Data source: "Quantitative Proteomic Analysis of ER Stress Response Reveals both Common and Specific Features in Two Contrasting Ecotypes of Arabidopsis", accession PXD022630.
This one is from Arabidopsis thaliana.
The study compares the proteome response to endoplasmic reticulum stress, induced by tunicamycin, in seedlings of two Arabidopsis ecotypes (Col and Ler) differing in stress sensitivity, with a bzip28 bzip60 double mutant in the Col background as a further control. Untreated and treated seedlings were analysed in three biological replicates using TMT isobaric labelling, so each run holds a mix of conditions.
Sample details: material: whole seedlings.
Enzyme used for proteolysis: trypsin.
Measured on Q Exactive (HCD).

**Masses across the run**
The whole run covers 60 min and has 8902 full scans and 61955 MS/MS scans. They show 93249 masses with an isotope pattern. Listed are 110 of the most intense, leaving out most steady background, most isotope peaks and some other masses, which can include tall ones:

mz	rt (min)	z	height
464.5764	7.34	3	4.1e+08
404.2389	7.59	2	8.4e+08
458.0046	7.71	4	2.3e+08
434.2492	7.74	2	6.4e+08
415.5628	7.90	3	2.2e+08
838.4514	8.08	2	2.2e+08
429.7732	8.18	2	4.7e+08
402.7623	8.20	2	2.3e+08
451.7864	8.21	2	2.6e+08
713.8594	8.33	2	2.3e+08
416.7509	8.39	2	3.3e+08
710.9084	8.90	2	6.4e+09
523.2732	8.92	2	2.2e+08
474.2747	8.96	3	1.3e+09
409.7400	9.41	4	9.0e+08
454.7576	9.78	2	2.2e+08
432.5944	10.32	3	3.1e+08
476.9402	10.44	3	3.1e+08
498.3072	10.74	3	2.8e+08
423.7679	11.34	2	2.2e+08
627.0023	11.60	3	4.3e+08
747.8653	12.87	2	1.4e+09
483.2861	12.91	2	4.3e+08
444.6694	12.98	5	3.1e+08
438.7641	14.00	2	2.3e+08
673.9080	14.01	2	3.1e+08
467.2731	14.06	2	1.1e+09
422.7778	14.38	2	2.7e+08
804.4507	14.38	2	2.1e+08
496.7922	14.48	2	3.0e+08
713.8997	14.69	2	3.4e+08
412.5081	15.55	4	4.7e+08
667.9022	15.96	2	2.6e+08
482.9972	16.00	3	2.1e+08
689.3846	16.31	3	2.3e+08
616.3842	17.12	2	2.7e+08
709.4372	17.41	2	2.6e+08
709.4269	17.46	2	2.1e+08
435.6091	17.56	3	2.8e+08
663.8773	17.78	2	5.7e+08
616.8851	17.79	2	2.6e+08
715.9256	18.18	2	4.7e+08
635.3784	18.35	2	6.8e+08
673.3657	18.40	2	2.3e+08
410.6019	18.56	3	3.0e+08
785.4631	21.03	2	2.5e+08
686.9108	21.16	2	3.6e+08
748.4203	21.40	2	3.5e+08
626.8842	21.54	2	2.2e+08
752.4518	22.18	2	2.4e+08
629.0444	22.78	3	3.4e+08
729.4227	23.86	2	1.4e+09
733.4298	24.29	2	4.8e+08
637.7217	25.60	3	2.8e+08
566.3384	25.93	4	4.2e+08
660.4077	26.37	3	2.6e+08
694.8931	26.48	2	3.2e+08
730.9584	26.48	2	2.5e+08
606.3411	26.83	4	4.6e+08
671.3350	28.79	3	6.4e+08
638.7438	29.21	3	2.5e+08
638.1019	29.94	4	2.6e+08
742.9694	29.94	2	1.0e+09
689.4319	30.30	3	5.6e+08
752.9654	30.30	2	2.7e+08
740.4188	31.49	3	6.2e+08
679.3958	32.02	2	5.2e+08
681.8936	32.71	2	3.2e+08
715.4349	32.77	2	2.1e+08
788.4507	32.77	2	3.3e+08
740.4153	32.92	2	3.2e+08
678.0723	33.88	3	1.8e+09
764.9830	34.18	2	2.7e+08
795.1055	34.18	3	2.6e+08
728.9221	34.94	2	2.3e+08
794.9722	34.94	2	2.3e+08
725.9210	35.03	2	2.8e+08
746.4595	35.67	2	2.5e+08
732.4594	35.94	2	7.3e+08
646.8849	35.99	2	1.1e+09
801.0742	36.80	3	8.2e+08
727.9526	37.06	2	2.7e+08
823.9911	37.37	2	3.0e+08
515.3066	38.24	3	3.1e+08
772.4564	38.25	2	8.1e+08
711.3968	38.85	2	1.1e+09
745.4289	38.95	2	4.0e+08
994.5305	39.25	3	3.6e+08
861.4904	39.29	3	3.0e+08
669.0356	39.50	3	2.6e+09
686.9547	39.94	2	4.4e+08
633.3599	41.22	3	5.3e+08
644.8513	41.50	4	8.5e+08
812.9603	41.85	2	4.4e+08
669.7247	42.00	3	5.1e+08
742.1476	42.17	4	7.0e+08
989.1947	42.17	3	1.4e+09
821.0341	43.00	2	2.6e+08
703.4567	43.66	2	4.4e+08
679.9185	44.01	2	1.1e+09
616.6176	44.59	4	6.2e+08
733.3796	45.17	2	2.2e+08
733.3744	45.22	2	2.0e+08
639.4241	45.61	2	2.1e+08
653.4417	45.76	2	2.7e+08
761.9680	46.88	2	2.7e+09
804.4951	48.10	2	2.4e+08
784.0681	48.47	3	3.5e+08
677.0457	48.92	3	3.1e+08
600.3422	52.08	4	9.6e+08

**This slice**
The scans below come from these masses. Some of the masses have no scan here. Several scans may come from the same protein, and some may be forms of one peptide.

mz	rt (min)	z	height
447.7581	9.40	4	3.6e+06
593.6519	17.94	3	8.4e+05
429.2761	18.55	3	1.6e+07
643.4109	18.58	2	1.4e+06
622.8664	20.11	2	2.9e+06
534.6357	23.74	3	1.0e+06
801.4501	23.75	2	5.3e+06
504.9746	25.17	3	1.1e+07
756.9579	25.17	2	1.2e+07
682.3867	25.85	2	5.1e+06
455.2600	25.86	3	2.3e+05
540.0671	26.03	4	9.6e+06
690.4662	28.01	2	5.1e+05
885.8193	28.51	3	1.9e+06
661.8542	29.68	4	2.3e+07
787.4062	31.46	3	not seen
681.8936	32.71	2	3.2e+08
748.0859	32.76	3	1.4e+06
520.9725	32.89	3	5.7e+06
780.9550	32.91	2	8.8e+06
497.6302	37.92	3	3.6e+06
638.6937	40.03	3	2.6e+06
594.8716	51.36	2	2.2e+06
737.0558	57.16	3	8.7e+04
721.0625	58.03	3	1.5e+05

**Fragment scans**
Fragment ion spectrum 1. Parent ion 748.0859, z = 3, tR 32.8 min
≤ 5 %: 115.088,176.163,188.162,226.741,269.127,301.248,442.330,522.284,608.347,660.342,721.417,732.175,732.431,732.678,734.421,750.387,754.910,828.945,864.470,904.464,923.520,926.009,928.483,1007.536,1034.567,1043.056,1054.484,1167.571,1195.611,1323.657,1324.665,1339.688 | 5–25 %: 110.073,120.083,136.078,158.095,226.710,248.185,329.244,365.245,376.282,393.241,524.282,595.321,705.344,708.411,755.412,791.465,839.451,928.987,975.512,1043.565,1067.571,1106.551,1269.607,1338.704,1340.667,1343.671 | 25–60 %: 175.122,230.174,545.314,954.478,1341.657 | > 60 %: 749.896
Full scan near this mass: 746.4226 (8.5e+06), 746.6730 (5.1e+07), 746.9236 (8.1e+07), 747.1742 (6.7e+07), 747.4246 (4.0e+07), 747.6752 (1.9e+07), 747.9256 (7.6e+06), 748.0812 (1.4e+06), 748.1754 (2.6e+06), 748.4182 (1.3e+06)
Annotation: 175.122: y1+ | 393.241: b1+ | 522.284: b2+ | 754.910: b8++ | 928.483: b11++ | 1034.567: b13++ | 158.095: y1-NH3+ | 365.245: a1+ | 120.083: F immonium | 136.078: Y immonium | 230.174: cleaved tag | 755.412: b8++ M+1
Candidate: [TMT6plex]-YELEK[TMT6plex]EEEFAEIVR
Match probability: 0.90

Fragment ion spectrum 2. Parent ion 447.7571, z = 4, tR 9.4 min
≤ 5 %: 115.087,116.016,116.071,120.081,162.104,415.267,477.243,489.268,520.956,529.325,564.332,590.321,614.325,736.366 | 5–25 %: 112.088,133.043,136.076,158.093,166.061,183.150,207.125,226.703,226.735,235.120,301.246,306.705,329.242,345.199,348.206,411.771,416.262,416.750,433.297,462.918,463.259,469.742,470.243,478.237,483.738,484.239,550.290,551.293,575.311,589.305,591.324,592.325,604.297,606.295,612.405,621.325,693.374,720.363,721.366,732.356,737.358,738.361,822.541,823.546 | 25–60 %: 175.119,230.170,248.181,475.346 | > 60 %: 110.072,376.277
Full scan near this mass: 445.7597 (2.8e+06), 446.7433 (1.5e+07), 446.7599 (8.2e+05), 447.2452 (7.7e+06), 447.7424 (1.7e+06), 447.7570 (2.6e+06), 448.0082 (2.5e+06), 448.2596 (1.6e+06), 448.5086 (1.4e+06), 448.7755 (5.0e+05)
Annotation: 376.277: y1+ | 475.346: y2+ | 612.405: y3+ | 306.705: y3++ | 822.541: y5+ | 411.771: y5++ | 329.242: b1+ | 489.268: b2+ | 604.297: b3+ | 732.356: b4+ | 483.738: b6++ | 301.246: a1+ | 348.206: HPL internal | 110.072: H immonium | 133.043: C(cam) immonium | 230.170: cleaved tag
Candidate: [TMT6plex]-VC[Carbamidomethyl]DQPHPLHVK[TMT6plex]
Match probability: 0.90

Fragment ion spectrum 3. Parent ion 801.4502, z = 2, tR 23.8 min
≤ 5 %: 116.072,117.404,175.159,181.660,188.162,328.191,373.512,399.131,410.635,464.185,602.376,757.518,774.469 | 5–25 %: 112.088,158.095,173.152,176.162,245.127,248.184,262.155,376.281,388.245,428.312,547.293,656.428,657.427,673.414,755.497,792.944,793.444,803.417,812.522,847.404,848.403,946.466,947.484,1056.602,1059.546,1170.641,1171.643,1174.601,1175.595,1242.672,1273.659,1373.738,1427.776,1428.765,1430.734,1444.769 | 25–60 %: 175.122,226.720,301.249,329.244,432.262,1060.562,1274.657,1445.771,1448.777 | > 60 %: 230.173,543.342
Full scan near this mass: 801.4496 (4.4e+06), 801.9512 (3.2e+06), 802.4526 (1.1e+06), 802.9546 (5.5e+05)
Annotation: 175.122: y1+ | 262.155: y2+ | 432.262: y4+ | 547.293: y5+ | 847.404: y8+ | 946.466: y9+ | 1174.601: y11+ | 1273.659: y12+ | 329.244: b1+ | 428.312: b2+ | 543.342: b3+ | 656.428: b4+ | 755.497: b5+ | 812.522: b6+ | 1170.641: b9+ | 1427.776: b12+ | 158.095: y1-NH3+ | 245.127: y2-NH3+ | 301.249: a1+ | 792.944: precursor-NH3++ | 328.191: VDI internal | 112.088: R-NH3 immonium | 230.173: cleaved tag | 793.444: precursor-NH3++ M+1 | 1428.765: b12+ M+1
Candidate: [TMT6plex]-VVDIVGNEDAVSR
Match probability: 0.99

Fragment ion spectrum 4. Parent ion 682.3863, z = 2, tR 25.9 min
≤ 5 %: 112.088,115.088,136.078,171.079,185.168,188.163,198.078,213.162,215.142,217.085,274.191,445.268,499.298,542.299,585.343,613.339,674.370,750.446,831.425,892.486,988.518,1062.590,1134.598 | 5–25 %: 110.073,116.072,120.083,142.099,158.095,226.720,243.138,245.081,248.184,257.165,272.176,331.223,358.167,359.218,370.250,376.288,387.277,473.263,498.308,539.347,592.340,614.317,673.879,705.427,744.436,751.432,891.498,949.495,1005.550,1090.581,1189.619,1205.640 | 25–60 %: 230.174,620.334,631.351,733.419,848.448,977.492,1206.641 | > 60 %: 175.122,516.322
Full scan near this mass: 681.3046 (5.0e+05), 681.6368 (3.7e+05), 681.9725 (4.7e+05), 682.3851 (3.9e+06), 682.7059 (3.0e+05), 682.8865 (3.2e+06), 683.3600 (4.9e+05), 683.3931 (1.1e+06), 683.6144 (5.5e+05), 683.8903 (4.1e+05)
Annotation: 175.122: y1+ | 274.191: y2+ | 387.277: y3+ | 516.322: y4+ | 631.351: y5+ | 744.436: y6+ | 891.498: y7+ | 1005.550: y8+ | 359.218: b1+ | 473.263: b2+ | 620.334: b3+ | 733.419: b4+ | 848.448: b5+ | 977.492: b6+ | 1090.581: b7+ | 158.095: y1-NH3+ | 257.165: y2-NH3+ | 370.250: y3-NH3+ | 498.308: y4-H2O+ | 499.298: y4-NH3+ | 613.339: y5-H2O+ | 988.518: y8-NH3+ | 831.425: b5-NH3+ | 331.223: a1+ | 445.268: a2+ | 592.340: a3+ | 705.427: a4+ | 949.495: a6+ | 1062.590: a7+ | 185.168: LV-CO internal | 213.162: LV internal | 215.142: EL-CO internal | 217.085: N[Deamidated]E-CO internal | 243.138: EL internal | 245.081: N[Deamidated]E internal | 358.167: IN[Deamidated]E internal | 112.088: R-NH3 immonium | 120.083: F immonium | 230.174: cleaved tag
Candidate: [TMT6plex]-ENFIN[Deamidated]ELVR
Match probability: 0.99

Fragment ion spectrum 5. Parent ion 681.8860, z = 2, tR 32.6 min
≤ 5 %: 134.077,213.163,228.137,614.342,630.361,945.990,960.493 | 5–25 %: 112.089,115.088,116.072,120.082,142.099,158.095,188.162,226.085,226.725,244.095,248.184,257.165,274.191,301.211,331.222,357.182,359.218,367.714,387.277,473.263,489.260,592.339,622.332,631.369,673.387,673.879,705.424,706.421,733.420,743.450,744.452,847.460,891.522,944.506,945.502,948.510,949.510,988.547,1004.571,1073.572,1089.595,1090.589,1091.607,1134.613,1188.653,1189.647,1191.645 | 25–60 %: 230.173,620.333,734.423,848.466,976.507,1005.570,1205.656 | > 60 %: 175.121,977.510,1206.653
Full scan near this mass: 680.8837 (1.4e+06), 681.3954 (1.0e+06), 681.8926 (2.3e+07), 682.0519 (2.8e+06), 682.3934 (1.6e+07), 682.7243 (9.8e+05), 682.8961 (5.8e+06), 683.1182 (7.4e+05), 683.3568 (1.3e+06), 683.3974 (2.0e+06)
Compared with scan 4, this peptide measures about 1.00 Da lighter. Recurring here: that scan's b1+, b2+, b3+, b4+, y1+, y2+ and y3+. Shifted by that mass: that scan's b5+ to 847.460, b6+ to 976.507, b7+ to 1089.595, y5+ to 630.361, y6+ to 743.450.
Annotation: 175.121: y1+ | 274.191: y2+ | 387.277: y3+ | 630.361: y5+ | 743.450: y6+ | 1004.571: y8+ | 359.218: b1+ | 473.263: b2+ | 620.333: b3+ | 733.420: b4+ | 847.460: b5+ | 976.507: b6+ | 1089.595: b7+ | 1188.653: b8+ | 158.095: y1-NH3+ | 257.165: y2-NH3+ | 331.222: a1+ | 592.339: a3+ | 705.424: a4+ | 948.510: a6+ | 673.387: precursor-NH3++ | 357.182: INE internal | 489.260: NFIN internal | 112.089: R-NH3 immonium | 120.082: F immonium | 230.173: cleaved tag
Candidate: [TMT6plex]-ENFINELVR
Match probability: 0.99

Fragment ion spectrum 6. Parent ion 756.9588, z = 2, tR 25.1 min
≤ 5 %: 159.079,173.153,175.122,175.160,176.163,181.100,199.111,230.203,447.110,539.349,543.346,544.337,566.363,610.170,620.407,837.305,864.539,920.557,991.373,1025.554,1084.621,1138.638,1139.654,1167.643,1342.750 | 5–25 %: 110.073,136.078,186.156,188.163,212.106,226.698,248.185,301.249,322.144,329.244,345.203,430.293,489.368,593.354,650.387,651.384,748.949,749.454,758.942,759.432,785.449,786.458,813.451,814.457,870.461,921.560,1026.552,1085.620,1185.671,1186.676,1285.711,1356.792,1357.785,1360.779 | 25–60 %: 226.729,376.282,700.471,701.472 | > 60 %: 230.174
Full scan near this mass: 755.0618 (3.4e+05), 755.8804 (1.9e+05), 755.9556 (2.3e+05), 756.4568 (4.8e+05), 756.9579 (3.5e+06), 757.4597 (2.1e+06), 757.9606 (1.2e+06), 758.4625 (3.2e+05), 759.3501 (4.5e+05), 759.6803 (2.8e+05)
Annotation: 376.282: y1+ | 489.368: y2+ | 700.471: y4+ | 920.557: y6+ | 329.244: b1+ | 430.293: b2+ | 593.354: b3+ | 650.387: b4+ | 813.451: b5+ | 1167.643: y8-NH3+ | 301.249: a1+ | 785.449: a5+ | 322.144: TYG internal | 136.078: Y immonium | 230.174: cleaved tag
Candidate: [TMT6plex]-VTYGYPNLK[TMT6plex]
Match probability: 0.99

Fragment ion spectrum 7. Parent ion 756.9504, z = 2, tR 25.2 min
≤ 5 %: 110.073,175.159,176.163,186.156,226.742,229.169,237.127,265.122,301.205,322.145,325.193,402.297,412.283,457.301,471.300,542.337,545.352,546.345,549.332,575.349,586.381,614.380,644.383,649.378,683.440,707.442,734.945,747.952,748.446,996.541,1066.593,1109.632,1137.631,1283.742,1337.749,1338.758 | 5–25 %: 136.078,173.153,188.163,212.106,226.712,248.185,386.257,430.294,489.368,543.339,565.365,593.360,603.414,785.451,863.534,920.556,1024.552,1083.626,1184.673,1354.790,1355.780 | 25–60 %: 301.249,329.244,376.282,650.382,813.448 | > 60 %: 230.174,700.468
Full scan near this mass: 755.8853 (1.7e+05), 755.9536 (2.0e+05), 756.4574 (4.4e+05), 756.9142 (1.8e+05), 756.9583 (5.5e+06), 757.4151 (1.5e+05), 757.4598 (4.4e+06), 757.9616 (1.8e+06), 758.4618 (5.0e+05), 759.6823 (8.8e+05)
Same precursor as scan 6 and at about the same time. Shared peaks include scan 6's b2+, b3+, b4+, b5+, y1+, y2+, y4+ and y6+.
Annotation: 376.282: y1+ | 489.368: y2+ | 603.414: y3+ | 700.468: y4+ | 863.534: y5+ | 920.556: y6+ | 1083.626: y7+ | 1184.673: y8+ | 329.244: b1+ | 430.294: b2+ | 593.360: b3+ | 650.382: b4+ | 813.448: b5+ | 1024.552: b7+ | 1137.631: b8+ | 586.381: y3-NH3+ | 683.440: y4-NH3+ | 1066.593: y7-NH3+ | 412.283: b2-H2O+ | 575.349: b3-H2O+ | 301.249: a1+ | 402.297: a2+ | 565.365: a3+ | 785.451: a5+ | 996.541: a7+ | 1109.632: a8+ | 747.952: precursor-H2O++ | 748.446: precursor-NH3++ | 212.106: PN internal | 237.127: TY-CO internal | 265.122: TY internal | 322.145: TYG internal | 325.193: PNL internal | 136.078: Y immonium | 230.174: cleaved tag
Candidate: [TMT6plex]-VTYGYPNLK[TMT6plex]
Match probability: 0.99

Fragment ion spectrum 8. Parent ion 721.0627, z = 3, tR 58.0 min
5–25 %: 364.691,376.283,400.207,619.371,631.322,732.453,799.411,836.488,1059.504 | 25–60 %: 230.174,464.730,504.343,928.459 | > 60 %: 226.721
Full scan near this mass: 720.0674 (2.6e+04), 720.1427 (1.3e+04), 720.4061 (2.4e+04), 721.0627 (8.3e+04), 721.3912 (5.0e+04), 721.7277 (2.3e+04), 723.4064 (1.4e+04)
Annotation: 376.283: y1+ | 504.343: y2+ | 619.371: y3+ | 732.453: y4+ | 631.322: b5+ | 799.411: b7+ | 928.459: b8+ | 1059.504: b9+ | 230.174: cleaved tag
Candidate: [TMT6plex]-CPSGGPAEMVASLLDQK[TMT6plex]
Match probability: 0.99

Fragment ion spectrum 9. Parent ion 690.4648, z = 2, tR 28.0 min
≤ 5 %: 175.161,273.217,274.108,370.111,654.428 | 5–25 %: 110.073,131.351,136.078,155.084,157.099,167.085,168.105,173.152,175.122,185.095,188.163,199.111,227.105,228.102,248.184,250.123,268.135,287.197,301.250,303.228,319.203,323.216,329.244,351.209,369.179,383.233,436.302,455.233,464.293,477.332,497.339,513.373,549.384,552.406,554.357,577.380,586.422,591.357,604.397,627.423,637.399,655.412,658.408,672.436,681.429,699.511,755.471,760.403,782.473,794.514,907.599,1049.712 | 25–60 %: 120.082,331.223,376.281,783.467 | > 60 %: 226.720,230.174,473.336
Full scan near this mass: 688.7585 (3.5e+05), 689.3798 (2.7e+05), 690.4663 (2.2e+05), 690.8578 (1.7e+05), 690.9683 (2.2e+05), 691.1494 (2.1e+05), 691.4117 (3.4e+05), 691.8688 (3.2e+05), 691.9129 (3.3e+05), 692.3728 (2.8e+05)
Annotation: 376.281: y1+ | 473.336: y2+ | 586.422: y3+ | 699.511: y4+ | 1049.712: y8+ | 331.223: b1+ | 681.429: b5+ | 794.514: b6+ | 907.599: b7+ | 303.228: a1+ | 351.209: PGPV internal | 464.293: PGPVI internal | 577.380: PGPVII internal | 230.174: cleaved tag
Candidate: [TMT6plex]-TPGPVIIPK[TMT6plex]
Match probability: 0.99

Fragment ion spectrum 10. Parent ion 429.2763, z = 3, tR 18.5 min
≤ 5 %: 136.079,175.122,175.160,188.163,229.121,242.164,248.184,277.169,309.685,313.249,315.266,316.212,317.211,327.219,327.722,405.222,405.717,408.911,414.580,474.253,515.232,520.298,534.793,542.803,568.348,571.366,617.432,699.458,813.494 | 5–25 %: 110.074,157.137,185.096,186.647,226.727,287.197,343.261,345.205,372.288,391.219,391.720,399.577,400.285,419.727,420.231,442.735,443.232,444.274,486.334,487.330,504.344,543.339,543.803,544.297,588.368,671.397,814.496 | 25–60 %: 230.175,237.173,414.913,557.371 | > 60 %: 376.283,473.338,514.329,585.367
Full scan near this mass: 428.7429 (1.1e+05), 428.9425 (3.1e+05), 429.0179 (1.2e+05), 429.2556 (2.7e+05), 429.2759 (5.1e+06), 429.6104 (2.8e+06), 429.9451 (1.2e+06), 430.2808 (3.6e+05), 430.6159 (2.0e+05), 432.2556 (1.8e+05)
Annotation: 376.283: y1+ | 473.338: y2+ | 237.173: y2++ | 588.368: y3+ | 287.197: b1+ | 400.285: b2+ | 514.329: b3+ | 585.367: b4+ | 372.288: a2+ | 486.334: a3+ | 557.371: a4+ | 229.121: ID internal | 230.175: cleaved tag
Candidate: [TMT6plex]-GINAIDPK[TMT6plex]
Match probability: 0.99

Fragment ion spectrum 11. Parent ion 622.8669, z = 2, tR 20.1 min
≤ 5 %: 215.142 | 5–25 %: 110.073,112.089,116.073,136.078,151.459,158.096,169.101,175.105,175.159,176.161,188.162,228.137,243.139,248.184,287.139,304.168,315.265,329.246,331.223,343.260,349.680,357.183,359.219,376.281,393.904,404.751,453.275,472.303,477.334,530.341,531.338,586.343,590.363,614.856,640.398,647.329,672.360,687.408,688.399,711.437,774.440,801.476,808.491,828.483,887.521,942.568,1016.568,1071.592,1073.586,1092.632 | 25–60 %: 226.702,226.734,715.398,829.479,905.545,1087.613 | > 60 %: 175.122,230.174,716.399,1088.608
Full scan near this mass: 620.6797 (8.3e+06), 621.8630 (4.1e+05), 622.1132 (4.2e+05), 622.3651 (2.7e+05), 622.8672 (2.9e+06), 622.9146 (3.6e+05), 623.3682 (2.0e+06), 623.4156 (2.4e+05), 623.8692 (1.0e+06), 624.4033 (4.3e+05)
Annotation: 175.122: y1+ | 304.168: y2+ | 530.341: y4+ | 359.219: b1+ | 472.303: b2+ | 586.343: b3+ | 715.398: b4+ | 828.483: b5+ | 158.096: y1-NH3+ | 287.139: y2-NH3+ | 331.223: a1+ | 687.408: a4+ | 357.183: INE internal | 112.089: R-NH3 immonium | 230.174: cleaved tag
Candidate: [TMT6plex]-EINEIIER
Match probability: 0.99

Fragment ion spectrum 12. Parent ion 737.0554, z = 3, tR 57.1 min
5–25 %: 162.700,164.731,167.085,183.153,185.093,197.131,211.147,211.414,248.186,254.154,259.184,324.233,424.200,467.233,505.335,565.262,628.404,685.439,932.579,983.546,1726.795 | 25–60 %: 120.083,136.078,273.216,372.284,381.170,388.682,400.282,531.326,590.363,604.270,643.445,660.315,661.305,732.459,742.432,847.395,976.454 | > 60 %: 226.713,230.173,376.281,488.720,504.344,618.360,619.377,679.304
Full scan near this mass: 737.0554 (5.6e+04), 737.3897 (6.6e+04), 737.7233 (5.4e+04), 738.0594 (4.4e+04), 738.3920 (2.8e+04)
Compared with scan 8, the neutral mass is about 47.98 Da heavier. Shared peaks include that scan's y1+, y2+, y3+ and y4+. Moved by the same mass: scan 8's b5+ to 679.304, b7+ to 847.395, b8+ to 976.454.
Annotation: 376.281: y1+ | 504.344: y2+ | 619.377: y3+ | 732.459: y4+ | 932.579: y6+ | 381.170: b1+ | 565.262: b3+ | 679.304: b5+ | 847.395: b7+ | 976.454: b8+ | 604.270: b4-H2O+ | 467.233: PSGGPA internal | 230.173: cleaved tag
Candidate: [TMT6plex]-C[Trioxidation]PSGGPAEMVASLLDQK[TMT6plex]
Match probability: 0.90

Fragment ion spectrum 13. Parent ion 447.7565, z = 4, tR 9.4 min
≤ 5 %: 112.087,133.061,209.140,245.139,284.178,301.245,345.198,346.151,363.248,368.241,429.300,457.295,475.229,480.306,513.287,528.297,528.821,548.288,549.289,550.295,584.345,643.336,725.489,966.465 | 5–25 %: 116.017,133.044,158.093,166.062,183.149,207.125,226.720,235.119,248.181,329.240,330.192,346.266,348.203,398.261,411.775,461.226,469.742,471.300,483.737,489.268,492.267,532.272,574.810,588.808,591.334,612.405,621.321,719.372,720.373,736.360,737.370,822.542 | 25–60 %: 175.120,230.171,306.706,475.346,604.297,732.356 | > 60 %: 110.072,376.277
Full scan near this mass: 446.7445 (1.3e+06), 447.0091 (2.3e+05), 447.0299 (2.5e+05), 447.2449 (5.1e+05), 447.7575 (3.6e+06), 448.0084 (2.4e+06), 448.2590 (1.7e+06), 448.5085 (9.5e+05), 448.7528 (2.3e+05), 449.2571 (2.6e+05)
Same precursor as scan 2 and at about the same time. Recurring here: scan 2's b4+, b6++, y1+, y2+, y3+, y3++, y5+ and y5++.
Annotation: 376.277: y1+ | 475.346: y2+ | 612.405: y3+ | 306.706: y3++ | 725.489: y4+ | 363.248: y4++ | 822.542: y5+ | 411.775: y5++ | 480.306: y6++ | 329.240: b1+ | 489.268: b2+ | 604.297: b3+ | 732.356: b4+ | 966.465: b6+ | 483.737: b6++ | 588.808: b8++ | 584.345: y8-NH3++ | 475.229: b6-NH3++ | 301.245: a1+ | 207.125: PH-CO internal | 235.119: PH internal | 348.203: HPL internal | 110.072: H immonium | 133.044: C(cam) immonium | 230.171: cleaved tag
Candidate: [TMT6plex]-VC[Carbamidomethyl]DQPHPLHVK[TMT6plex]
Match probability: 0.90

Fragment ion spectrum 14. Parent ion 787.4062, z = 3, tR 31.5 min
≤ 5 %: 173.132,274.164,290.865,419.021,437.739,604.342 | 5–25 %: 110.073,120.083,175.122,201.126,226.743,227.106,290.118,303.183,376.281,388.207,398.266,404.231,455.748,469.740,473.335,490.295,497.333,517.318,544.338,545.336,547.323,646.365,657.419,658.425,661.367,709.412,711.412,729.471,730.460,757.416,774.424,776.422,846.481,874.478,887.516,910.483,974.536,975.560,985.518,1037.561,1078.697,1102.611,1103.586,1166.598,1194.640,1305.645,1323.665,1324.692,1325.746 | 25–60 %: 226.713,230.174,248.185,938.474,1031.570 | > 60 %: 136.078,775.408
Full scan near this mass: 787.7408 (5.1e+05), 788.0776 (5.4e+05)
Annotation: 175.122: y1+ | 303.183: y2+ | 404.231: y3+ | 517.318: y4+ | 646.365: y5+ | 774.424: y6+ | 887.516: y7+ | 974.536: y8+ | 1031.570: y9+ | 1194.640: y10+ | 1323.665: y11+ | 490.295: b2+ | 547.323: b3+ | 604.342: b4+ | 661.367: b5+ | 775.408: b6+ | 938.474: b7+ | 1037.561: b8+ | 1166.598: b9+ | 1305.645: y11-H2O+ | 711.412: b6-CH4SO+ | 757.416: b6-H2O+ | 874.478: b7-CH4SO+ | 910.483: a7+ | 173.132: SL-CO internal | 201.126: SL internal | 136.078: Y immonium | 230.174: cleaved tag | 776.422: b6+ M+1
Candidate: [TMT6plex]-M[Oxidation]IGGGNYVEYGSLQELTQR
Match probability: 0.99

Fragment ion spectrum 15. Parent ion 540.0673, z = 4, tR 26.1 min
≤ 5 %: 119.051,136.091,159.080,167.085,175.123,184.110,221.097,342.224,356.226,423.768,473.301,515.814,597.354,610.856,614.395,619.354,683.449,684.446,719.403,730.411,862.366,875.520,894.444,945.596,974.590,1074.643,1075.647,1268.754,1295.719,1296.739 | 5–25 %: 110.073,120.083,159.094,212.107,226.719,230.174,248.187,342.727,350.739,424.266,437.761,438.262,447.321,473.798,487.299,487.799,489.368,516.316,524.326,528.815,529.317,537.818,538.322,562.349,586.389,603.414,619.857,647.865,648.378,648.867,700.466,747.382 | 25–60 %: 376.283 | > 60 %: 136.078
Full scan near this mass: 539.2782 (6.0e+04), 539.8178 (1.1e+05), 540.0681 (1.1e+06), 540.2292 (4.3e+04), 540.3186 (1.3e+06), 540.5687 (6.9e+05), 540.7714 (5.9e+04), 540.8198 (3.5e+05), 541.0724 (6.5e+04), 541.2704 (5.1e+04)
Relative to scan 6, this peptide measures about 644.34 Da heavier. Recurring here: that scan's y1+, y2+ and y4+. Moved by the same mass: scan 6's b2+ to 1074.643 (b7+ here).
Annotation: 376.283: y1+ | 489.368: y2+ | 603.414: y3+ | 700.466: y4+ | 350.739: y4++ | 614.395: b3+ | 356.226: b4++ | 437.761: b5++ | 487.299: b6++ | 1074.643: b7+ | 537.818: b7++ | 619.354: b8++ | 647.865: b9++ | 683.449: y4-NH3+ | 342.224: y4-NH3++ | 528.815: b7-H2O++ | 529.317: b7-NH3++ | 586.389: a3+ | 184.110: PN-CO internal | 212.107: PN internal | 221.097: YG internal | 136.078: Y immonium | 230.174: cleaved tag | 438.262: b5++ M+1 | 487.799: b6++ M+1
Candidate: [TMT6plex]-RVEPYVTYGYPNLK[TMT6plex]
Match probability: 0.99

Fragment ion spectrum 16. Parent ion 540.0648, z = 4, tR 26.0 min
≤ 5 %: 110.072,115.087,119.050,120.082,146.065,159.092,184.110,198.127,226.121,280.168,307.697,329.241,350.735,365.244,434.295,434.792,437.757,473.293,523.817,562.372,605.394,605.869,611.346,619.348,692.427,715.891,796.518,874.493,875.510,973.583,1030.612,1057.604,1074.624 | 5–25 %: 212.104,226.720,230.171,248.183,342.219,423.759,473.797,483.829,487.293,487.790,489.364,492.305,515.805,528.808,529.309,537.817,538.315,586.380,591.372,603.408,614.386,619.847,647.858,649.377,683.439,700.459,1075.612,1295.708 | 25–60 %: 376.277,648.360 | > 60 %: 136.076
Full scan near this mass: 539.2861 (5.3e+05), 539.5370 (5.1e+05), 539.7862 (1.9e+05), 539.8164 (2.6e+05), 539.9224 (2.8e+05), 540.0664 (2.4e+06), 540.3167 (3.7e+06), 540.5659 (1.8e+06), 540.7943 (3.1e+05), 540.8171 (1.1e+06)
Same precursor as scan 15 and at about the same time. Shared peaks include that scan's b7++, b8++, b9++, y1+, y2+, y3+, y4+ and y4++.
Annotation: 376.277: y1+ | 489.364: y2+ | 603.408: y3+ | 700.459: y4+ | 350.735: y4++ | 614.386: b3+ | 307.697: b3++ | 874.493: b5+ | 437.757: b5++ | 973.583: b6+ | 487.293: b6++ | 1074.624: b7+ | 537.817: b7++ | 619.348: b8++ | 647.858: b9++ | 683.439: y4-NH3+ | 342.219: y4-NH3++ | 423.759: y5-NH3++ | 1057.604: b7-NH3+ | 528.808: b7-H2O++ | 529.309: b7-NH3++ | 184.110: PN-CO internal | 212.104: PN internal | 136.076: Y immonium | 230.171: cleaved tag | 487.790: b6++ M+1 | 875.510: b5+ M+1
Candidate: [TMT6plex]-RVEPYVTYGYPNLK[TMT6plex]
Match probability: 0.99

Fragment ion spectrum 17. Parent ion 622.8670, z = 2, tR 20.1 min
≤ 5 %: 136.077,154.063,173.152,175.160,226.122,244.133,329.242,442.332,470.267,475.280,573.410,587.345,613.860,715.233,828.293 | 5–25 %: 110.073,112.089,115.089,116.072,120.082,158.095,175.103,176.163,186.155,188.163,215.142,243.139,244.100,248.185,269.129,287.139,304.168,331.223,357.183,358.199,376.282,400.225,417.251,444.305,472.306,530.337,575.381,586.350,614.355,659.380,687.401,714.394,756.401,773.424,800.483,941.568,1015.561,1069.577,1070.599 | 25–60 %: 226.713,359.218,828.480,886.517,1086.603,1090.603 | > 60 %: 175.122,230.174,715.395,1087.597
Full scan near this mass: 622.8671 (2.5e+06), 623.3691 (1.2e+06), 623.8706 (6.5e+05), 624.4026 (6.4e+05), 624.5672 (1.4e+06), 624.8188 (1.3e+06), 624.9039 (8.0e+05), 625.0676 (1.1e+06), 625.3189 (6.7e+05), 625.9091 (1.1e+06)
The same precursor as scan 11 and at about the same time. Shared peaks include that scan's b1+, b2+, b3+, b4+, b5+, y1+, y2+ and y4+.
Annotation: 175.122: y1+ | 304.168: y2+ | 417.251: y3+ | 530.337: y4+ | 659.380: y5+ | 773.424: y6+ | 886.517: y7+ | 359.218: b1+ | 472.306: b2+ | 586.350: b3+ | 715.395: b4+ | 828.480: b5+ | 941.568: b6+ | 1070.599: b7+ | 158.095: y1-NH3+ | 287.139: y2-NH3+ | 400.225: y3-NH3+ | 756.401: y6-NH3+ | 331.223: a1+ | 444.305: a2+ | 687.401: a4+ | 800.483: a5+ | 613.860: precursor-H2O++ | 614.355: precursor-NH3++ | 215.142: EI-CO internal | 243.139: EI internal | 244.100: NE internal | 357.183: INE internal | 470.267: INEI internal | 112.089: R-NH3 immonium | 230.174: cleaved tag | 587.345: b3+ M+1
Candidate: [TMT6plex]-EINEIIER
Match probability: 0.99

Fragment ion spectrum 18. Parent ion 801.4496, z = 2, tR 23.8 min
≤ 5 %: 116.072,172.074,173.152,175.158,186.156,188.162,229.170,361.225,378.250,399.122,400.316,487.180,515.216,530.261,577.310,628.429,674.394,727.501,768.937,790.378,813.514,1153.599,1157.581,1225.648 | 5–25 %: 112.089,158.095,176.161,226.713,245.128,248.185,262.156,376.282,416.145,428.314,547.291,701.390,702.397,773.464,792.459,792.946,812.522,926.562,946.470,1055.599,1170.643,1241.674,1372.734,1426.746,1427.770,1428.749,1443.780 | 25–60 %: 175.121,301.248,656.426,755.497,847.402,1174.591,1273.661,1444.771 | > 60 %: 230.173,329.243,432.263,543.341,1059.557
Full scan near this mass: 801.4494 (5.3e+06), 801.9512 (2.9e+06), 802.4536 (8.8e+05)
Same precursor as scan 3 and at about the same time. Recurring here: that scan's y1+, y2+, y4+, y5+, y8+, y9+, y11+ and y12+.
Annotation: 175.121: y1+ | 262.156: y2+ | 361.225: y3+ | 432.263: y4+ | 547.291: y5+ | 790.378: y7+ | 847.402: y8+ | 946.470: y9+ | 1059.557: y10+ | 1174.591: y11+ | 1273.661: y12+ | 329.243: b1+ | 428.314: b2+ | 543.341: b3+ | 656.426: b4+ | 755.497: b5+ | 812.522: b6+ | 926.562: b7+ | 1055.599: b8+ | 1170.643: b9+ | 1241.674: b10+ | 1427.770: b12+ | 158.095: y1-NH3+ | 245.128: y2-NH3+ | 530.261: y5-NH3+ | 1153.599: b9-NH3+ | 301.248: a1+ | 400.316: a2+ | 628.429: a4+ | 727.501: a5+ | 172.074: GN internal | 416.145: GNED internal | 112.089: R-NH3 immonium | 230.173: cleaved tag | 813.514: b6+ M+1
Candidate: [TMT6plex]-VVDIVGNEDAVSR
Match probability: 0.99

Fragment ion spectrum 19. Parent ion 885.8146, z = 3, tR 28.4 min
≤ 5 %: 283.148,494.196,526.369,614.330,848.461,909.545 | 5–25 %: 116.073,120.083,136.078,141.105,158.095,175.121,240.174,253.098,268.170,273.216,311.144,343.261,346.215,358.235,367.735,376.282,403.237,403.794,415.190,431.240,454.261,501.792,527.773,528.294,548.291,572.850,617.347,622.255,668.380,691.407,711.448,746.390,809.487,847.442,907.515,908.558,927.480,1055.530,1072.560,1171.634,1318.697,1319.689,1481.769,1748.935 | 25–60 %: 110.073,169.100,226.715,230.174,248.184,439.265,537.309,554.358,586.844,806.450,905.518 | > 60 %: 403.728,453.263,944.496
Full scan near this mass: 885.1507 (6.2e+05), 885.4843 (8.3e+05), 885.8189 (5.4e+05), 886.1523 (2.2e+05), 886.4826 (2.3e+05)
Annotation: 175.121: y1+ | 617.347: y5+ | 746.390: y6+ | 847.442: y7+ | 944.496: y8+ | 1072.560: y9+ | 1171.634: y10+ | 1318.697: y11+ | 1481.769: y12+ | 1748.935: y15+ | 358.235: b1+ | 554.358: b3+ | 346.215: b4++ | 806.450: b5+ | 403.728: b5++ | 905.518: b6+ | 453.263: b6++ | 501.792: b7++ | 537.309: b8++ | 586.844: b9++ | 668.380: b10++ | 158.095: y1-NH3+ | 927.480: y8-NH3+ | 1055.530: y9-NH3+ | 527.773: y9-H2O++ | 526.369: a3+ | 141.105: PA-CO internal | 169.100: PA internal | 253.098: HD internal | 268.170: VPA internal | 283.148: YF-CO internal | 311.144: YF internal | 415.190: PTES internal | 431.240: PAVY internal | 548.291: PVHDV internal | 110.073: H immonium | 120.083: F immonium | 136.078: Y immonium | 230.174: cleaved tag | 1319.689: y11+ M+1
Candidate: [TMT6plex]-QPVHDVPAVYFVQPTESNLQR isolated at M+2
Match probability: 0.99

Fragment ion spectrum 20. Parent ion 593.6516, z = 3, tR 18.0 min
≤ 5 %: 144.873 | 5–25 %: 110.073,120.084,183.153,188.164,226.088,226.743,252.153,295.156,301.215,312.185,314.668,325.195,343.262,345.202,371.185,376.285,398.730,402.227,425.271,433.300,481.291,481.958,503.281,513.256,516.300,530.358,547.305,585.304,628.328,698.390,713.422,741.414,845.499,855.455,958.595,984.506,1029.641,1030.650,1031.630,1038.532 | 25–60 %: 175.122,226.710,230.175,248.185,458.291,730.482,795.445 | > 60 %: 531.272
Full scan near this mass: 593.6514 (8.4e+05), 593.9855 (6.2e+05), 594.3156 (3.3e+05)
Annotation: 175.122: y1+ | 312.185: y2+ | 425.271: y3+ | 585.304: y4+ | 698.390: y5+ | 795.445: y6+ | 1038.532: y8+ | 345.202: b1+ | 402.227: b2+ | 531.272: b3+ | 628.328: b4+ | 741.414: b5+ | 855.455: b6+ | 984.506: b7+ | 295.156: y2-NH3+ | 513.256: b3-H2O+ | 503.281: a3+ | 713.422: a5+ | 325.195: PLN internal | 371.185: PLC[Carbamidomethyl] internal | 110.073: H immonium | 230.175: cleaved tag
Candidate: [TMT6plex]-DGEPLNEPLC[Carbamidomethyl]LHR
Match probability: 0.99

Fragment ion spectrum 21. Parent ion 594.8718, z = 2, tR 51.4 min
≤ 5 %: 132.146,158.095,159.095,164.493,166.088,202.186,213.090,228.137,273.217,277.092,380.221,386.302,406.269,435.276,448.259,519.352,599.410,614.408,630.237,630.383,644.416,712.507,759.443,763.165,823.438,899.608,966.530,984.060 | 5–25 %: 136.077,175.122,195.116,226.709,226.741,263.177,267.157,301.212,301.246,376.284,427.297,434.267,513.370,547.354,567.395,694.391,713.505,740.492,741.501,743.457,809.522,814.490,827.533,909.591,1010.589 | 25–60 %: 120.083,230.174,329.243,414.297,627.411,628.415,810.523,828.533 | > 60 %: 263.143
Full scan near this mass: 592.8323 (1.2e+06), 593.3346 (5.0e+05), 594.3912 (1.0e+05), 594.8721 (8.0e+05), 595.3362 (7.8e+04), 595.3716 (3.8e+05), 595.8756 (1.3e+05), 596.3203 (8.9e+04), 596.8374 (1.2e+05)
Annotation: 166.088: y1+ | 263.143: y2+ | 301.212: b1+ | 414.297: b2+ | 513.370: b3+ | 627.411: b4+ | 740.492: b5+ | 827.533: b6+ | 809.522: b6-H2O+ | 909.591: b7-NH3+ | 273.217: a1+ | 386.302: a2+ | 599.410: a4+ | 712.507: a5+ | 228.137: NL internal | 120.083: F immonium | 230.174: cleaved tag
Candidate: [TMT6plex]-ALVNLSVPF
Match probability: 0.99

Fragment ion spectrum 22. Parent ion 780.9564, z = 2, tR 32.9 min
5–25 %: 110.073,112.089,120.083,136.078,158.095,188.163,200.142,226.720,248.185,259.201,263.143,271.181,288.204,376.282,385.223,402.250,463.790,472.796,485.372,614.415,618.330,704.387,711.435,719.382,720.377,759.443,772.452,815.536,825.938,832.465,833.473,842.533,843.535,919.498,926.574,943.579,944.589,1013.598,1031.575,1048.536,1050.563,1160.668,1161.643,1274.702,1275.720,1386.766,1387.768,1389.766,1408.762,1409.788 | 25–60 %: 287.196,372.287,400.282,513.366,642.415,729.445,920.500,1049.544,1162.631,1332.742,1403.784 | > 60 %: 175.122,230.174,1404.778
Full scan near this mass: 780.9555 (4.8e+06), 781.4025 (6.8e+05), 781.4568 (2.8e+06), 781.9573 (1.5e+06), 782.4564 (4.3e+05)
Annotation: 175.122: y1+ | 288.204: y2+ | 402.250: y3+ | 618.330: y5+ | 719.382: y6+ | 832.465: y7+ | 919.498: y8+ | 1048.536: y9+ | 1161.643: y10+ | 1274.702: y11+ | 287.196: b1+ | 400.282: b2+ | 513.366: b3+ | 642.415: b4+ | 729.445: b5+ | 842.533: b6+ | 943.579: b7+ | 1386.766: b11+ | 158.095: y1-NH3+ | 271.181: y2-NH3+ | 385.223: y3-NH3+ | 711.435: b5-H2O+ | 259.201: a1+ | 372.287: a2+ | 485.372: a3+ | 614.415: a4+ | 772.452: precursor-NH3++ | 112.089: R-NH3 immonium | 230.174: cleaved tag | 1275.720: y11+ M+1 | 1387.768: b11+ M+1
Candidate: [TMT6plex]-GLLESITSENLR
Match probability: 0.99

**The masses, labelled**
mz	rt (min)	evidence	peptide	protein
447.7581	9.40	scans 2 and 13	[TMT6plex]-VC[Carbamidomethyl]DQPHPLHVK[TMT6plex]	RFC2
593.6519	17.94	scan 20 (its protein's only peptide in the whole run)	[TMT6plex]-DGEPLNEPLC[Carbamidomethyl]LHR	DDL (rests on one peptide)
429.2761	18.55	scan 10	[TMT6plex]-GINAIDPK[TMT6plex]	RPL7C (or a close relative)
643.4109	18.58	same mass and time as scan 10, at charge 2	[TMT6plex]-GINAIDPK[TMT6plex]	RPL7C (or a close relative)
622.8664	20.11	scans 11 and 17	[TMT6plex]-EINEIIER	SLY1
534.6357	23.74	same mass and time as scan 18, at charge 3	[TMT6plex]-VVDIVGNEDAVSR	RFC2
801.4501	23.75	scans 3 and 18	[TMT6plex]-VVDIVGNEDAVSR	RFC2
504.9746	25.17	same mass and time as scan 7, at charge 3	[TMT6plex]-VTYGYPNLK[TMT6plex]	RPL7C (or a close relative)
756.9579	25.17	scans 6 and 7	[TMT6plex]-VTYGYPNLK[TMT6plex]	RPL7C (or a close relative)
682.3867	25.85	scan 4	[TMT6plex]-ENFIN[Deamidated]ELVR	RPL7C (or a close relative)
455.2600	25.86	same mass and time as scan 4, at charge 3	[TMT6plex]-ENFIN[Deamidated]ELVR	RPL7C (or a close relative)
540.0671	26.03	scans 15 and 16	[TMT6plex]-RVEPYVTYGYPNLK[TMT6plex]	RPL7C (or a close relative)
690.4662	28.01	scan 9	[TMT6plex]-TPGPVIIPK[TMT6plex]	soluble epoxide hydrolase (A0A7G2EFD3)
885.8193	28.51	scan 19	[TMT6plex]-QPVHDVPAVYFVQPTESNLQR isolated at M+2	SLY1
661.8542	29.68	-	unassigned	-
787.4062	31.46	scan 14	[TMT6plex]-M[Oxidation]IGGGNYVEYGSLQELTQR	SLY1
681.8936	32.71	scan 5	[TMT6plex]-ENFINELVR	RPL7C (or a close relative)
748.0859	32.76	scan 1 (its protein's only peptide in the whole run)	[TMT6plex]-YELEK[TMT6plex]EEEFAEIVR	RPA1A (rests on one peptide)
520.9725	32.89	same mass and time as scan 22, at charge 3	[TMT6plex]-GLLESITSENLR	EMB2768
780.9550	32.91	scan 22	[TMT6plex]-GLLESITSENLR	EMB2768
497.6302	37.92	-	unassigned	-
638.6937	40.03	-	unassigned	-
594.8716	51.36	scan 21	[TMT6plex]-ALVNLSVPF	soluble epoxide hydrolase (A0A7G2EFD3)
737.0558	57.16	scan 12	[TMT6plex]-C[Trioxidation]PSGGPAEMVASLLDQK[TMT6plex]	SLY1
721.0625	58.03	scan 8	[TMT6plex]-CPSGGPAEMVASLLDQK[TMT6plex]	SLY1

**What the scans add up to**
- Scans 2, 3, 13 and 18: 2 peptides of Replication factor C subunit 2 (RFC2, Q9CAM7). These scans cover residues 26-38 and 233-243 of its 333 residues.
- Scans 4, 5, 6, 7, 10, 15 and 16: 4 peptides of Large ribosomal subunit protein uL30x (RPL7C, P60039). These scans cover residues 91-98, 129-142 and 231-239 of its 242 residues. Each could also come from a close relative.
- Scans 8, 11, 12, 14, 17 and 19: 4 peptides of SEC1 family transport protein SLY1 (SLY1, Q9SL48). These scans cover residues 72-92, 172-179, 199-215 and 563-581 of its 627 residues.
- Scans 9 and 21: 2 peptides of soluble epoxide hydrolase (AT9943_LOCUS7772, A0A7G2EFD3). These scans cover residues 122-130 and 185-193 of its 321 residues.